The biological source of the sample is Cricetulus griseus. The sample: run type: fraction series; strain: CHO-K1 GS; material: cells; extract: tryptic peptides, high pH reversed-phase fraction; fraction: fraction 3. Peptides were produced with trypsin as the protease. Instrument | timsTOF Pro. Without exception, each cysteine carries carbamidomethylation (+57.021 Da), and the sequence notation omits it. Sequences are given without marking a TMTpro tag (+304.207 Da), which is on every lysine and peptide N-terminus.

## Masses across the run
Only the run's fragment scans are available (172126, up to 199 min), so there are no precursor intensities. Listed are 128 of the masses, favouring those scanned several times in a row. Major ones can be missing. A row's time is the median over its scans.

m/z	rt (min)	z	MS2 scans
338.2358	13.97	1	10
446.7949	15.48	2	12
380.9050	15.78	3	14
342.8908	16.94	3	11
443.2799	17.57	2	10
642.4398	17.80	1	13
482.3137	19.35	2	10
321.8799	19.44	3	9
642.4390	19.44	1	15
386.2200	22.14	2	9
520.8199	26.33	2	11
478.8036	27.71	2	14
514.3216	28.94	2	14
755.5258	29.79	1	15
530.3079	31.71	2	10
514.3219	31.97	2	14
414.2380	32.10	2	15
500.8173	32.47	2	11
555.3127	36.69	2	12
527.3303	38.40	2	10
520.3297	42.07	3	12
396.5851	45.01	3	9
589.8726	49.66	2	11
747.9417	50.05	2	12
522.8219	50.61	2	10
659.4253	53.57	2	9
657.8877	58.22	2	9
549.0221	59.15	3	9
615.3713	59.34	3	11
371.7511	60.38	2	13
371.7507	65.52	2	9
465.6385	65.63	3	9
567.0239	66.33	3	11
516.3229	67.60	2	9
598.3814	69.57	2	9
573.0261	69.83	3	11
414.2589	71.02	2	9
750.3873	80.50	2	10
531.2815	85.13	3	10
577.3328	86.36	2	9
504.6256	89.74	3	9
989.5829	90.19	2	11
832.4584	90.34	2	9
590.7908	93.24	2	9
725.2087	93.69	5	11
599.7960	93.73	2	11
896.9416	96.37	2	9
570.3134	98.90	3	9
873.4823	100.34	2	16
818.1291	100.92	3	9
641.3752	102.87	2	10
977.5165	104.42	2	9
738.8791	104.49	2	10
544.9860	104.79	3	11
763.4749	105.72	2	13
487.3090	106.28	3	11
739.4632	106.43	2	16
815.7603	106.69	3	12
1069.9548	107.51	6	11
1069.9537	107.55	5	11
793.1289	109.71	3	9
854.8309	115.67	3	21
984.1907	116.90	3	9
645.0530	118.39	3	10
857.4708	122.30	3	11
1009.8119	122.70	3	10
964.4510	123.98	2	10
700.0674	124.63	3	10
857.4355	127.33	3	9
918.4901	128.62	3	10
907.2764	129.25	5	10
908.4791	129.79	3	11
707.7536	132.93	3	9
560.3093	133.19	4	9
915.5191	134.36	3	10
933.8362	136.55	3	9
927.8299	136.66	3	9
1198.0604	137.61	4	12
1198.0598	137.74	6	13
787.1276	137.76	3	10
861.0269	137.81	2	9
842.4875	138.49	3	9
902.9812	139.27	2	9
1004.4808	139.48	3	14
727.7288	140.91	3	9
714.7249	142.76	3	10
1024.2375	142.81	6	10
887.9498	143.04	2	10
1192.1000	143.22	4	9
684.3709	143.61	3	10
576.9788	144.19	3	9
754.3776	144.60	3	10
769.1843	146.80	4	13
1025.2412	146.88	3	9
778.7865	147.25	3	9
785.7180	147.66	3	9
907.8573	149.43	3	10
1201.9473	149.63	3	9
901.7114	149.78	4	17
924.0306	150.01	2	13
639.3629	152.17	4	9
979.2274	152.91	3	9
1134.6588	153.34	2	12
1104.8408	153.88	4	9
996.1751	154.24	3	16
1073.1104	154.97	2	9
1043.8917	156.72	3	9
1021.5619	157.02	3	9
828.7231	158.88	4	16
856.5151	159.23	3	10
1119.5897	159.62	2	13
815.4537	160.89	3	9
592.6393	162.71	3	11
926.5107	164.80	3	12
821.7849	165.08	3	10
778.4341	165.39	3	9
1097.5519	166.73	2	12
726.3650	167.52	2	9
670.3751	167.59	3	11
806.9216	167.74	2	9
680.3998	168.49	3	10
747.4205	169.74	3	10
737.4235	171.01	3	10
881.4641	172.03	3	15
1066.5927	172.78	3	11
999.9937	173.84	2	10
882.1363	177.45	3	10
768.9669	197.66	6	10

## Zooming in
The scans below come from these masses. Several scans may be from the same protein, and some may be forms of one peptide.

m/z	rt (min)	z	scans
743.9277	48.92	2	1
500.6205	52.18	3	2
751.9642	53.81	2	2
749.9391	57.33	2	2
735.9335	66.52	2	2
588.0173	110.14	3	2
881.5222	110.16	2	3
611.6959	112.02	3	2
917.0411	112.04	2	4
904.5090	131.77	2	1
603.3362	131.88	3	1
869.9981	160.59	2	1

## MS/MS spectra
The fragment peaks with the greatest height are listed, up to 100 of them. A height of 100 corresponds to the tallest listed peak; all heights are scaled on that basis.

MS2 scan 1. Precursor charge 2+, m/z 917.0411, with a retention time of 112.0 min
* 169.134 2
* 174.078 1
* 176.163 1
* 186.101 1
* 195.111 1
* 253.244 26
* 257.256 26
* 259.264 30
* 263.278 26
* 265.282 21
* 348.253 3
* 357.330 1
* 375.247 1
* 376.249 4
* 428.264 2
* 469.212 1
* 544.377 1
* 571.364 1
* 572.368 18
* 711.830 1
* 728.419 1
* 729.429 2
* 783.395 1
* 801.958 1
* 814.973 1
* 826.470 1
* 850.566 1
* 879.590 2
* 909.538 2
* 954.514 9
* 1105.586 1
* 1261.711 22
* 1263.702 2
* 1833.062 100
Annotation: 728.42 is y4 | 954.51 is y6 | 1261.71 is y9 | 376.25 is b1 | 572.37 is b3 | 348.25 is a1 | 544.38 is a3 | 1833.06 is prec
Assignment: APVPPLPEYGGK
Reliability: 70%
Protein: ATP synthase subunit b (Atp5pb, A0A8C2M2B3), if the peptide is right

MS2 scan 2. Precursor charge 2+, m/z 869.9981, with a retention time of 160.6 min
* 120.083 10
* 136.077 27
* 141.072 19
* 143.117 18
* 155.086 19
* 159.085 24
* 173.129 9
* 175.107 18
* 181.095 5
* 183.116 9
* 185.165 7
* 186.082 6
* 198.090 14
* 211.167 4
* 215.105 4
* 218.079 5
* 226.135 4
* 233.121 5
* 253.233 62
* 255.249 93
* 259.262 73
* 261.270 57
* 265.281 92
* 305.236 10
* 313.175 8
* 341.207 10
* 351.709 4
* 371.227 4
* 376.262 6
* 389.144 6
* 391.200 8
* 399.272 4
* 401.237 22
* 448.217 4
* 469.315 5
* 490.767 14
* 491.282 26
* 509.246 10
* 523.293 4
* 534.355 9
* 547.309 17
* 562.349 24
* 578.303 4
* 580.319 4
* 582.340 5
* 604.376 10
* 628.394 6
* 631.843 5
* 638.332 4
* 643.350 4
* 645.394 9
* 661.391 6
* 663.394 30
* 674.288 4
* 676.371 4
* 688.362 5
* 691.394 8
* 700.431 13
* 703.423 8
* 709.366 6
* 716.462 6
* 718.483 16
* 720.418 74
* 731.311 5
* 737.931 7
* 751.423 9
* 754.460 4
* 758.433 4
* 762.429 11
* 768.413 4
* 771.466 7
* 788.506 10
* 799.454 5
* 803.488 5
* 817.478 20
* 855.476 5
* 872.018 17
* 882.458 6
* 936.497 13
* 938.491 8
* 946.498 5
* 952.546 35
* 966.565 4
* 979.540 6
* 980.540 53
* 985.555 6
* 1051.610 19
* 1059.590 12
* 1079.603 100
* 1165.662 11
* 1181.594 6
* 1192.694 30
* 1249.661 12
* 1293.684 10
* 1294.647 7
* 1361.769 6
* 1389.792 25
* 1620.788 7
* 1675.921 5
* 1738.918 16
Annotation: 547.31 is y6 | 562.35 is b3 | 663.39 is b4 | 720.42 is b5 | 817.48 is b6 | 980.54 is b7 | 1079.60 is b8 | 1192.69 is b9 | 371.23 is y4-H2O | 645.39 is b4-H2O | 799.45 is b6-H2O | 1389.79 is b12-H2O | 534.36 is a3 | 952.55 is a7 | 1051.61 is a8 | 136.08 is immonium Y
Assignment: TGVTGPYVLGTGLSL
Reliability: 99%
Protein: ATP synthase subunit b (Atp5pb, A0A8C2M2B3)

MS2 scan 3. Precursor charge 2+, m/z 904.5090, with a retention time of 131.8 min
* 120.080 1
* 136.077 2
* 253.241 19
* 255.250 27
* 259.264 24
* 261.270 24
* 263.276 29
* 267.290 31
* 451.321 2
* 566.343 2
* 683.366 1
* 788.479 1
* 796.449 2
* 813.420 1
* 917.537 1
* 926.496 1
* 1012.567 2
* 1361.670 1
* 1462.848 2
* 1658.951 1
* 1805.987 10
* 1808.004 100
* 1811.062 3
Annotation: 451.32 is y1 | 566.34 is y2 | 1012.57 is y6 | 683.37 is b4 | 796.45 is b5 | 1808.00 is prec | 120.08 is immonium F | 136.08 is immonium Y
Assignment: YGASIGEFLDK
Reliability: 90%
Protein: ATP synthase subunit b (Atp5pb, A0A8C2M2B3)

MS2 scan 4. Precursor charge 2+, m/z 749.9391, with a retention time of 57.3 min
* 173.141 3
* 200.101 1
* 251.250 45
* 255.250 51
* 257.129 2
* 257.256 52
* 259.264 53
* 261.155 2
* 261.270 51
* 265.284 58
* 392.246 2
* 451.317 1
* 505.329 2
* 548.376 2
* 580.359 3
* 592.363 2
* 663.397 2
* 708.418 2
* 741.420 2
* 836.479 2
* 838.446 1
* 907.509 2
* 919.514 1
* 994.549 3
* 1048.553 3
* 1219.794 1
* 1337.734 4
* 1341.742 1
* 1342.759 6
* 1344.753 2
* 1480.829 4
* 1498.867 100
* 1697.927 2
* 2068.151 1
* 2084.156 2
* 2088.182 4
Annotation: 451.32 is y1 | 580.36 is y2 | 708.42 is y3 | 836.48 is y4 | 907.51 is y5 | 994.55 is y6 | 392.25 is b1 | 505.33 is b2 | 592.36 is b3 | 663.40 is b4 | 919.51 is b6 | 1048.55 is b7 | 741.42 is prec-NH3²⁺ | 1498.87 is prec
Assignment: SISAQQEK
Reliability: 90%
Protein: ATP synthase subunit b (Atp5pb, A0A8C2M2B3)

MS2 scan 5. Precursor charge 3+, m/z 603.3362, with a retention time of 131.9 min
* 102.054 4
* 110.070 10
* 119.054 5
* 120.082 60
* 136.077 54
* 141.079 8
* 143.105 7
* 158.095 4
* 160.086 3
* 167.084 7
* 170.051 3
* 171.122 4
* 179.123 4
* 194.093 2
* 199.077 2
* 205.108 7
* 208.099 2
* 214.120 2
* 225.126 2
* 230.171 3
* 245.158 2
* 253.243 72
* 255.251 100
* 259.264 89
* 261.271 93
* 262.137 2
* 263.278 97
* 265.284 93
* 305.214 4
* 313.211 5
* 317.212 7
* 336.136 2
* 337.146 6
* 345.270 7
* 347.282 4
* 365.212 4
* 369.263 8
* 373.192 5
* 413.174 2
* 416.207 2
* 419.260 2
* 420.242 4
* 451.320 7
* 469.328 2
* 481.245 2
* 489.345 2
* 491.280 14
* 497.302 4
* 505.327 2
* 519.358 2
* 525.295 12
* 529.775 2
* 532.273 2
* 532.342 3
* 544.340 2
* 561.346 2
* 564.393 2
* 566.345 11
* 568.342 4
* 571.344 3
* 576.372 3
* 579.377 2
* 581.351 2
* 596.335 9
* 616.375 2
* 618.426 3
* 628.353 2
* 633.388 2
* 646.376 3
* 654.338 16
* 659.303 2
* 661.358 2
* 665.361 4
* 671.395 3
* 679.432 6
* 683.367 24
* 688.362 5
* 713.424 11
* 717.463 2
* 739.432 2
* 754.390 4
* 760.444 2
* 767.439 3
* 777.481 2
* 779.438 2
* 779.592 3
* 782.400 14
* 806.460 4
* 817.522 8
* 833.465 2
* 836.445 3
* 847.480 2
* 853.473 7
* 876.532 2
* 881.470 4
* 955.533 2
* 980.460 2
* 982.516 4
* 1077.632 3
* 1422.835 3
The same neutral mass as scan 3, at another charge and at about the same time. The peaks in common include that scan's b4, y1 and y2.
Annotation: 451.32 is y1 | 566.35 is y2 | 679.43 is y3 | 955.53 is y5 | 525.30 is b2 | 596.34 is b3 | 683.37 is b4 | 853.47 is b6 | 982.52 is b7 | 665.36 is b4-H2O | 497.30 is a2 | 568.34 is a3 | 102.05 is immonium E | 120.08 is immonium F | 136.08 is immonium Y | 305.21 is cleaved tag
Assignment: YGASIGEFLDK
Reliability: 90%
Protein: ATP synthase subunit b (Atp5pb, A0A8C2M2B3)

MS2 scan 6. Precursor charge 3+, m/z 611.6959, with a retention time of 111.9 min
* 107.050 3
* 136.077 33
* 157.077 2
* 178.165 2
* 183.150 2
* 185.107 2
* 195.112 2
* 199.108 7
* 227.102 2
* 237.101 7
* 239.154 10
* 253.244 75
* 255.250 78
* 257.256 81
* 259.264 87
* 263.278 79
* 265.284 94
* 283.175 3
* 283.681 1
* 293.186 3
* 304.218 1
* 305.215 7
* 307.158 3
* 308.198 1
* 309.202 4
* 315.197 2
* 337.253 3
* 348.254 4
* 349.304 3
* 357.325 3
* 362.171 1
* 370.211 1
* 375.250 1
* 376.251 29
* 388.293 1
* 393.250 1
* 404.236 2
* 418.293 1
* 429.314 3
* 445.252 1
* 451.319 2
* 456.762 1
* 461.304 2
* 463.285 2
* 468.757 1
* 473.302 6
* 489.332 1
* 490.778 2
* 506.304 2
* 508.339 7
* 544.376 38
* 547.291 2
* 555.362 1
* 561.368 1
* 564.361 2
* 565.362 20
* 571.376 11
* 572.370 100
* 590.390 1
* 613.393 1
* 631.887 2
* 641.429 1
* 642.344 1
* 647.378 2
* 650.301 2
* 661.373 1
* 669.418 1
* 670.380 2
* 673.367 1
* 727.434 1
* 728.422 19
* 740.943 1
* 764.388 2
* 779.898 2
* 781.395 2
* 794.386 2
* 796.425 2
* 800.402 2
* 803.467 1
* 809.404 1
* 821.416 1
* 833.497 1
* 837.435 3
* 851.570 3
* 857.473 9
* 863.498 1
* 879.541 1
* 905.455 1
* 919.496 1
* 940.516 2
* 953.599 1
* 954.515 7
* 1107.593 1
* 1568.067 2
Annotation: 451.32 is y1 | 508.34 is y2 | 565.36 is y3 | 728.42 is y4 | 857.47 is y5 | 954.52 is y6 | 376.25 is b1 | 473.30 is b2 | 572.37 is b3 | 669.42 is b4 | 468.76 is y6-H2O²⁺ | 348.25 is a1 | 544.38 is a3 | 641.43 is a4 | 308.20 is int PPL | 136.08 is immonium Y | 305.22 is cleaved tag
Assignment: APVPPLPEYGGK
Reliability: 99%
Protein: ATP synthase subunit b (Atp5pb, A0A8C2M2B3)

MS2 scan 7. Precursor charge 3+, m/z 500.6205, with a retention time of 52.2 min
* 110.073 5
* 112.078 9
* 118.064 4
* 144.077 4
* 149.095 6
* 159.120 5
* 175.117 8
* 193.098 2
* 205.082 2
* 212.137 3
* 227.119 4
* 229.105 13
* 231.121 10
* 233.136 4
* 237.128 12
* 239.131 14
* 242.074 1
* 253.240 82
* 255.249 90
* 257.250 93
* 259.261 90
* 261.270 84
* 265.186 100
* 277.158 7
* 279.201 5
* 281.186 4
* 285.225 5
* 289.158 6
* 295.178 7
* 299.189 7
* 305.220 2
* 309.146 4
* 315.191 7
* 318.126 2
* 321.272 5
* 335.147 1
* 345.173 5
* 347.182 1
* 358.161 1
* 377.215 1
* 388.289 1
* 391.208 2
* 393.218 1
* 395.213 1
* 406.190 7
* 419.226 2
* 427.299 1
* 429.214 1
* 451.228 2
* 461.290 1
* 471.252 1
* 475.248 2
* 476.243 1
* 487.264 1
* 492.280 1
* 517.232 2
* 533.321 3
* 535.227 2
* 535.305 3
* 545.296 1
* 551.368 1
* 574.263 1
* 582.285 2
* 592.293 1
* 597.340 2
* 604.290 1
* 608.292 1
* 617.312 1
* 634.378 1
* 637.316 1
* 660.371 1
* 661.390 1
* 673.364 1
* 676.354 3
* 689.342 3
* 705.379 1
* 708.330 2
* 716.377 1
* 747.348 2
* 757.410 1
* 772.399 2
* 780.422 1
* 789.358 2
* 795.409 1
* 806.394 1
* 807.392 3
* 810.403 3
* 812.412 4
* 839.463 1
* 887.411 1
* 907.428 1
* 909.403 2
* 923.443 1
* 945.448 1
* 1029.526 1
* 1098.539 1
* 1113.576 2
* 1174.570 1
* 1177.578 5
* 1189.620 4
Annotation: 175.12 is y1 | 335.15 is y2 | 406.19 is y3 | 535.23 is y4 | 533.32 is b2 | 318.13 is y2-NH3
Assignment: IDKEACR
Reliability: 70%
Protein: Coactosin-like protein (Cotl1, G3GRX4), if the peptide is right

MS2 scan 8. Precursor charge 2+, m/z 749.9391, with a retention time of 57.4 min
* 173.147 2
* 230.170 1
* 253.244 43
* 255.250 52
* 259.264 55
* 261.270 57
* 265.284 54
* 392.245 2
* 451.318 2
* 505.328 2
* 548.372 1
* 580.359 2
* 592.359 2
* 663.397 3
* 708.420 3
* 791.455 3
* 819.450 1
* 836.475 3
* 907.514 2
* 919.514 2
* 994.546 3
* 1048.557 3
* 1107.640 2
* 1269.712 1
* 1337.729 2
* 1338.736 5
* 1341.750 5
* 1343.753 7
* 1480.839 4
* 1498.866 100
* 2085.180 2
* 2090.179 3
The same precursor as scan 4 and at about the same time. Shared peaks include scan 4's b6, b7, y1, y2, y3, y4, y5 and y6.
Annotation: 451.32 is y1 | 580.36 is y2 | 708.42 is y3 | 836.48 is y4 | 907.51 is y5 | 994.55 is y6 | 392.25 is b1 | 505.33 is b2 | 592.36 is b3 | 663.40 is b4 | 791.46 is b5 | 919.51 is b6 | 1048.56 is b7 | 819.45 is y4-NH3 | 1498.87 is prec
Assignment: SISAQQEK
Reliability: 90%
Protein: ATP synthase subunit b (Atp5pb, A0A8C2M2B3)

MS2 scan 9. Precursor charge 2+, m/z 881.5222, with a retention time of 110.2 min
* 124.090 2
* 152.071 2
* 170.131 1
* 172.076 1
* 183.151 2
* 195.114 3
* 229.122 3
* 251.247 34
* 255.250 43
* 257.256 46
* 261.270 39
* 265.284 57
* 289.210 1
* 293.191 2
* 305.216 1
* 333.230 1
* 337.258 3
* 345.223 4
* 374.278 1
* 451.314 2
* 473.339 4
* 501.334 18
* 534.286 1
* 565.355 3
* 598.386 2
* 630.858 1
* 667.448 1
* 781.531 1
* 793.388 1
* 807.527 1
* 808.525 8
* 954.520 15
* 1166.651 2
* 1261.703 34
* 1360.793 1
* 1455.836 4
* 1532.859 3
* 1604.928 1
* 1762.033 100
Relative to scan 6, this peptide measures about 71.04 Da lighter. Recurring here: that scan's y1, y3 and y6. Moved by the same mass: that scan's b3 to 501.33 (b2 here), b4 to 598.39 (b3 here).
Annotation: 451.31 is y1 | 565.36 is y3 | 954.52 is y6 | 1261.70 is y9 | 1360.79 is y10 | 501.33 is b2 | 598.39 is b3 | 808.53 is b5 | 374.28 is a1 | 473.34 is a2 | 1762.03 is prec | 305.22 is cleaved tag
Assignment: PVPPLPEYGGK
Reliability: 99%
Protein: ATP synthase subunit b (Atp5pb, A0A8C2M2B3)

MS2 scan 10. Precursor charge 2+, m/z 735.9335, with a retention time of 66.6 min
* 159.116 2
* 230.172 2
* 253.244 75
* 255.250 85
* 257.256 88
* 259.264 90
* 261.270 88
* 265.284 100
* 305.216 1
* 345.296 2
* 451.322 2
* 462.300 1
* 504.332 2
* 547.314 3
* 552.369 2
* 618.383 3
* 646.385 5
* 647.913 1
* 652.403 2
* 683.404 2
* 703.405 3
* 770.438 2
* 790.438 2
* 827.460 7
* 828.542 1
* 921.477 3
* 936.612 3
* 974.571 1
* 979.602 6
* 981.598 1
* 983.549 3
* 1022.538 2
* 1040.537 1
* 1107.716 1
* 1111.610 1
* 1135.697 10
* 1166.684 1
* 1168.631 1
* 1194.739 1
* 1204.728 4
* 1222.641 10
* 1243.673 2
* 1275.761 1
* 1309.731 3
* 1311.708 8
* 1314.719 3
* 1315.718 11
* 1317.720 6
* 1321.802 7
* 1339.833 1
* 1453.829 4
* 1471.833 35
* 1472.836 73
Annotation: 936.61 is b3 | 504.33 is b4²⁺ | 1135.70 is b5 | 1321.80 is b7 | 1204.73 is b6-H2O | 652.40 is b7-H2O²⁺ | 1107.72 is a5 | 305.22 is cleaved tag
Assignment: KAQAQSVM
Reliability: 90%
Protein: ATP synthase subunit b (Atp5pb, A0A8C2M2B3)
Probably mixed in: GGAGVGSMTK, charge 2, m/z 736.92; its peaks: 451.32 is y1 | 547.31 is b4 | 552.37 is y2 | 646.39 is b5 | 683.40 is y3 | 703.41 is b6 | 770.44 is y4 | 790.44 is b7 | 827.46 is y5 | 921.48 is b8 | 983.55 is y7 | 1111.61 is y9

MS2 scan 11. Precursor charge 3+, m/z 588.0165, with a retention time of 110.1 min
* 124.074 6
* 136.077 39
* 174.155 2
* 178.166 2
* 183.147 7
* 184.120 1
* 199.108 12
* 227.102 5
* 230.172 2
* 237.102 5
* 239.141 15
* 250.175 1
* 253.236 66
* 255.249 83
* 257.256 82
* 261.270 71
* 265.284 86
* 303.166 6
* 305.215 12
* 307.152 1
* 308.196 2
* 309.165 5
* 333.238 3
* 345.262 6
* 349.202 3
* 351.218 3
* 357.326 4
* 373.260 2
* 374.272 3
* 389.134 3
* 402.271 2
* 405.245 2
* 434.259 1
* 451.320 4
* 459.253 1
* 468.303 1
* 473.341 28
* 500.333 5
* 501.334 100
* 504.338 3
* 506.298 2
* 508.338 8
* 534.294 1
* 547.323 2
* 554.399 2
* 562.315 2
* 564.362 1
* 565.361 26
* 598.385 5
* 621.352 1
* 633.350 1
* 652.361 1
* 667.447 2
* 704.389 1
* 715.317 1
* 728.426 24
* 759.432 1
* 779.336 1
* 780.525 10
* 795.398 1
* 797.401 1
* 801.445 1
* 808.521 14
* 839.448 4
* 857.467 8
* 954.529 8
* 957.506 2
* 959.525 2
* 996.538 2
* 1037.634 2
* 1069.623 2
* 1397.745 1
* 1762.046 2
The same neutral mass as scan 9, in a different charge state and at about the same time. Shared peaks include that scan's b2, b3, b5, y1, y3 and y6.
Annotation: 451.32 is y1 | 508.34 is y2 | 565.36 is y3 | 728.43 is y4 | 857.47 is y5 | 954.53 is y6 | 402.27 is b1 | 501.33 is b2 | 598.39 is b3 | 808.52 is b5 | 839.45 is y5-H2O | 374.27 is a1 | 473.34 is a2 | 780.53 is a5 | 1762.05 is prec | 308.20 is int PPL | 534.29 is int PPLPE | 136.08 is immonium Y | 305.22 is cleaved tag
Assignment: PVPPLPEYGGK
Reliability: 99%
Protein: ATP synthase subunit b (Atp5pb, A0A8C2M2B3)

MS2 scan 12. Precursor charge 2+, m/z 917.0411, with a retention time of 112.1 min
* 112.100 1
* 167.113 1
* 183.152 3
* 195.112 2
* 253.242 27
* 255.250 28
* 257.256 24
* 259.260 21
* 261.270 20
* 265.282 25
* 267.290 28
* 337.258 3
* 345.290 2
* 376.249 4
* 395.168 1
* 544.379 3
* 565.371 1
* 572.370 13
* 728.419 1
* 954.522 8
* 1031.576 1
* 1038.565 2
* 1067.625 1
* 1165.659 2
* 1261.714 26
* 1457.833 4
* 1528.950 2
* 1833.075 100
Same neutral mass as scan 6, at another charge and at about the same time. The peaks in common include that scan's b1, b3, y3, y4 and y6.
Annotation: 565.37 is y3 | 728.42 is y4 | 954.52 is y6 | 1067.63 is y7 | 1261.71 is y9 | 1457.83 is y11 | 376.25 is b1 | 572.37 is b3 | 544.38 is a3 | 1833.08 is prec
Assignment: APVPPLPEYGGK
Reliability: 99%
Protein: ATP synthase subunit b (Atp5pb, A0A8C2M2B3)

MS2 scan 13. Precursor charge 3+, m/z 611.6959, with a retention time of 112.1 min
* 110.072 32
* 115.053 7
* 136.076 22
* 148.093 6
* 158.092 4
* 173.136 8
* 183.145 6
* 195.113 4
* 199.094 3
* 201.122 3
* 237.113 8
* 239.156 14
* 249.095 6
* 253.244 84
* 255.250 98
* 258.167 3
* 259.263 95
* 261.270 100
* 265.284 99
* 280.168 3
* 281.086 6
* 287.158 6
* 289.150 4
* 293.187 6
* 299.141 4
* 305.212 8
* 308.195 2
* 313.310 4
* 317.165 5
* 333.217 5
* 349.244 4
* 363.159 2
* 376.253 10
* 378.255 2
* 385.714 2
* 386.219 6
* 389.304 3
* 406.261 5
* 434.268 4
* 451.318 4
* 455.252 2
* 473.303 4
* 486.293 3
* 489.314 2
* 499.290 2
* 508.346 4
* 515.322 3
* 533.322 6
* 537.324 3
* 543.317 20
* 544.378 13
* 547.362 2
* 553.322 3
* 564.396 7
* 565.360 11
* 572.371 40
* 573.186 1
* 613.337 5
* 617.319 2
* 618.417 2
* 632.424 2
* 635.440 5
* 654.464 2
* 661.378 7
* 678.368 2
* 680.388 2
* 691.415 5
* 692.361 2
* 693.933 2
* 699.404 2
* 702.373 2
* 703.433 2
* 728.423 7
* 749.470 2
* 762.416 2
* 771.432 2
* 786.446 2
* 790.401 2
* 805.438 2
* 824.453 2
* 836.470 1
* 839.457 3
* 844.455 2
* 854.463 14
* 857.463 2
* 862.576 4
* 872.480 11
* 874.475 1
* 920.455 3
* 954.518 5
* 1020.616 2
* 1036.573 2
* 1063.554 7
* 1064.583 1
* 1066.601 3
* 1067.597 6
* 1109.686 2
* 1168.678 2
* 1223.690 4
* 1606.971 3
The same precursor as scan 6 and at about the same time. Recurring here: scan 6's b1, b2, b3, y1, y3, y4, y5 and y6.
Annotation: 451.32 is y1 | 565.36 is y3 | 728.42 is y4 | 857.46 is y5 | 954.52 is y6 | 1067.60 is y7 | 376.25 is b1 | 473.30 is b2 | 572.37 is b3 | 839.46 is y5-H2O | 544.38 is a3 | 136.08 is immonium Y | 305.21 is cleaved tag
Assignment: APVPPLPEYGGK
Reliability: 90%
Protein: ATP synthase subunit b (Atp5pb, A0A8C2M2B3)

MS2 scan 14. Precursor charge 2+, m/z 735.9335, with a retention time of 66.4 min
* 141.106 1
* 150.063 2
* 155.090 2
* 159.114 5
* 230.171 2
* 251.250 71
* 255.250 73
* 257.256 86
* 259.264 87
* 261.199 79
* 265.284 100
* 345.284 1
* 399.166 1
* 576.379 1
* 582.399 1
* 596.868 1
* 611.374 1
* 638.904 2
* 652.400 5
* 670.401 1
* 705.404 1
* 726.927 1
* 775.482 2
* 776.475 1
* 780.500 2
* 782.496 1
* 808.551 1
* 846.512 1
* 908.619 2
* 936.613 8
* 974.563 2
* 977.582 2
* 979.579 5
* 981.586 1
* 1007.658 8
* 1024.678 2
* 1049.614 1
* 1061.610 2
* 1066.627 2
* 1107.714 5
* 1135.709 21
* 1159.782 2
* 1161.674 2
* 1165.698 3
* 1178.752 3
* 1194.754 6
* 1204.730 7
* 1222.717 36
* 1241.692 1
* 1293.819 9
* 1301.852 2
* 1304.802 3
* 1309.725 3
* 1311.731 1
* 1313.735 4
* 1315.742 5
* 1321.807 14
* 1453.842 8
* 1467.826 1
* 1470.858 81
The same precursor as scan 10 and at about the same time. Recurring here: scan 10's b3, b5 and b7.
Annotation: 808.55 is b2 | 936.61 is b3 | 1007.66 is b4 | 1135.71 is b5 | 1321.81 is b7 | 1204.73 is b6-H2O | 652.40 is b7-H2O²⁺ | 908.62 is a3 | 1107.71 is a5 | 1293.82 is a7 | 726.93 is prec-H2O²⁺ | 1470.86 is prec
Assignment: KAQAQSVM
Reliability: 90%
Protein: ATP synthase subunit b (Atp5pb, A0A8C2M2B3)

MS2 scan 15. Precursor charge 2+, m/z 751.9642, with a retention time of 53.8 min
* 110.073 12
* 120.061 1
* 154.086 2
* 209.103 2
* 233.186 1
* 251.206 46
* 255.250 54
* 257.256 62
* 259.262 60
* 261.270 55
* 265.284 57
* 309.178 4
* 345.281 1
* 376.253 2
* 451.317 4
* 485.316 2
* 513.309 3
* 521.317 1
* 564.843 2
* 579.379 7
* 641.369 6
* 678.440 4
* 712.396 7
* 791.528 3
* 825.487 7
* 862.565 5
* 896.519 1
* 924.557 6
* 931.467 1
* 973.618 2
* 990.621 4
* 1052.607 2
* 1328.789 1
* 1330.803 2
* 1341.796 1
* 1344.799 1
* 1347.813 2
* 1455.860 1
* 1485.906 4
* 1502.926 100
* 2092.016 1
Annotation: 451.32 is y1 | 579.38 is y2 | 678.44 is y3 | 791.53 is y4 | 862.57 is y5 | 990.62 is y6 | 376.25 is b1 | 513.31 is b2 | 641.37 is b3 | 712.40 is b4 | 825.49 is b5 | 924.56 is b6 | 1052.61 is b7 | 485.32 is a2 | 1502.93 is prec | 110.07 is immonium H
Assignment: AHQALVQK
Reliability: 90%
Protein: ATP synthase subunit b (Atp5pb, A0A8C2M2B3)

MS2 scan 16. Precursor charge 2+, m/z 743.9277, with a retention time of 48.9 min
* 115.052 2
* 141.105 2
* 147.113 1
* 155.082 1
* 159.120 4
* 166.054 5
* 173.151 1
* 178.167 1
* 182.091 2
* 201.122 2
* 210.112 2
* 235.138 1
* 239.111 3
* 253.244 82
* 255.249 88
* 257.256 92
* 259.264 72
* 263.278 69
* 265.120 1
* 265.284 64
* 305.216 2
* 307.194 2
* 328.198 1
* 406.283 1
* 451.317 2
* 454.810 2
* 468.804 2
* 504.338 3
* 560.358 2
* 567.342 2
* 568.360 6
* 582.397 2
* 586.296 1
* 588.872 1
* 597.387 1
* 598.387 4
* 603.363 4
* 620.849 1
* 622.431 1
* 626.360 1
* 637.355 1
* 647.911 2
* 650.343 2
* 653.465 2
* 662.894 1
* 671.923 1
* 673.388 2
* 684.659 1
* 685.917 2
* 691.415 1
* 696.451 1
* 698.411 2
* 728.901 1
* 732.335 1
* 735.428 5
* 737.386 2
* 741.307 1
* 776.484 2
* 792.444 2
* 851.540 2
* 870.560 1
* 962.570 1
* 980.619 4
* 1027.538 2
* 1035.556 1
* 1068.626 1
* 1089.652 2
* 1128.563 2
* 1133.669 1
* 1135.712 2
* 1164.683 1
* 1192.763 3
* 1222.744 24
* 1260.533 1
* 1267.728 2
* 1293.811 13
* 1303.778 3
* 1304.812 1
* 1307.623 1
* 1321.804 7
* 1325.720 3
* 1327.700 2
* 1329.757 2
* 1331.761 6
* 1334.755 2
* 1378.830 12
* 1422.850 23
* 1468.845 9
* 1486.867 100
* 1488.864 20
Annotation: 166.05 is y1 | 265.12 is y2 | 1135.71 is b5 | 568.36 is b5²⁺ | 1222.74 is b6 | 1321.80 is b7 | 201.12 is y2-CH4SO | 732.34 is y7-H2O | 603.36 is b6-NH3²⁺ | 1293.81 is a7 | 1486.87 is prec | 305.22 is cleaved tag
Assignment: KAQAQSVM(ox)
Reliability: 90%
Protein: ATP synthase subunit b (Atp5pb, A0A8C2M2B3)

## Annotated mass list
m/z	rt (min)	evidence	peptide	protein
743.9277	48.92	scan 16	KAQAQSVM(ox)	Atp5pb
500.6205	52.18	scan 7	IDKEACR (uncertain)	Cotl1, if the peptide is right
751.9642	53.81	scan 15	AHQALVQK	Atp5pb
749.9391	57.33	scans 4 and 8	SISAQQEK	Atp5pb
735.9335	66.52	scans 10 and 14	KAQAQSVM	Atp5pb
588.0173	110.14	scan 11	PVPPLPEYGGK	Atp5pb
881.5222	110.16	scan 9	PVPPLPEYGGK	Atp5pb
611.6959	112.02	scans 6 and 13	APVPPLPEYGGK	Atp5pb
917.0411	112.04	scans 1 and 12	APVPPLPEYGGK	Atp5pb
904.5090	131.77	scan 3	YGASIGEFLDK	Atp5pb
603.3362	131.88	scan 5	YGASIGEFLDK	Atp5pb
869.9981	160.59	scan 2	TGVTGPYVLGTGLSL	Atp5pb

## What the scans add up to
- Scans 2, 3, 4, 5, 6, 8, 9, 10, 11, 12, 13, 14, 15 and 16: 7 peptides of ATP synthase subunit b (Atp5pb, A0A8C2M2B3). These scans cover residues 43-54, 72-86, 117-127, 156-163, 227-234 and 250-257 of its 257 residues. Scan 1 may belong here too.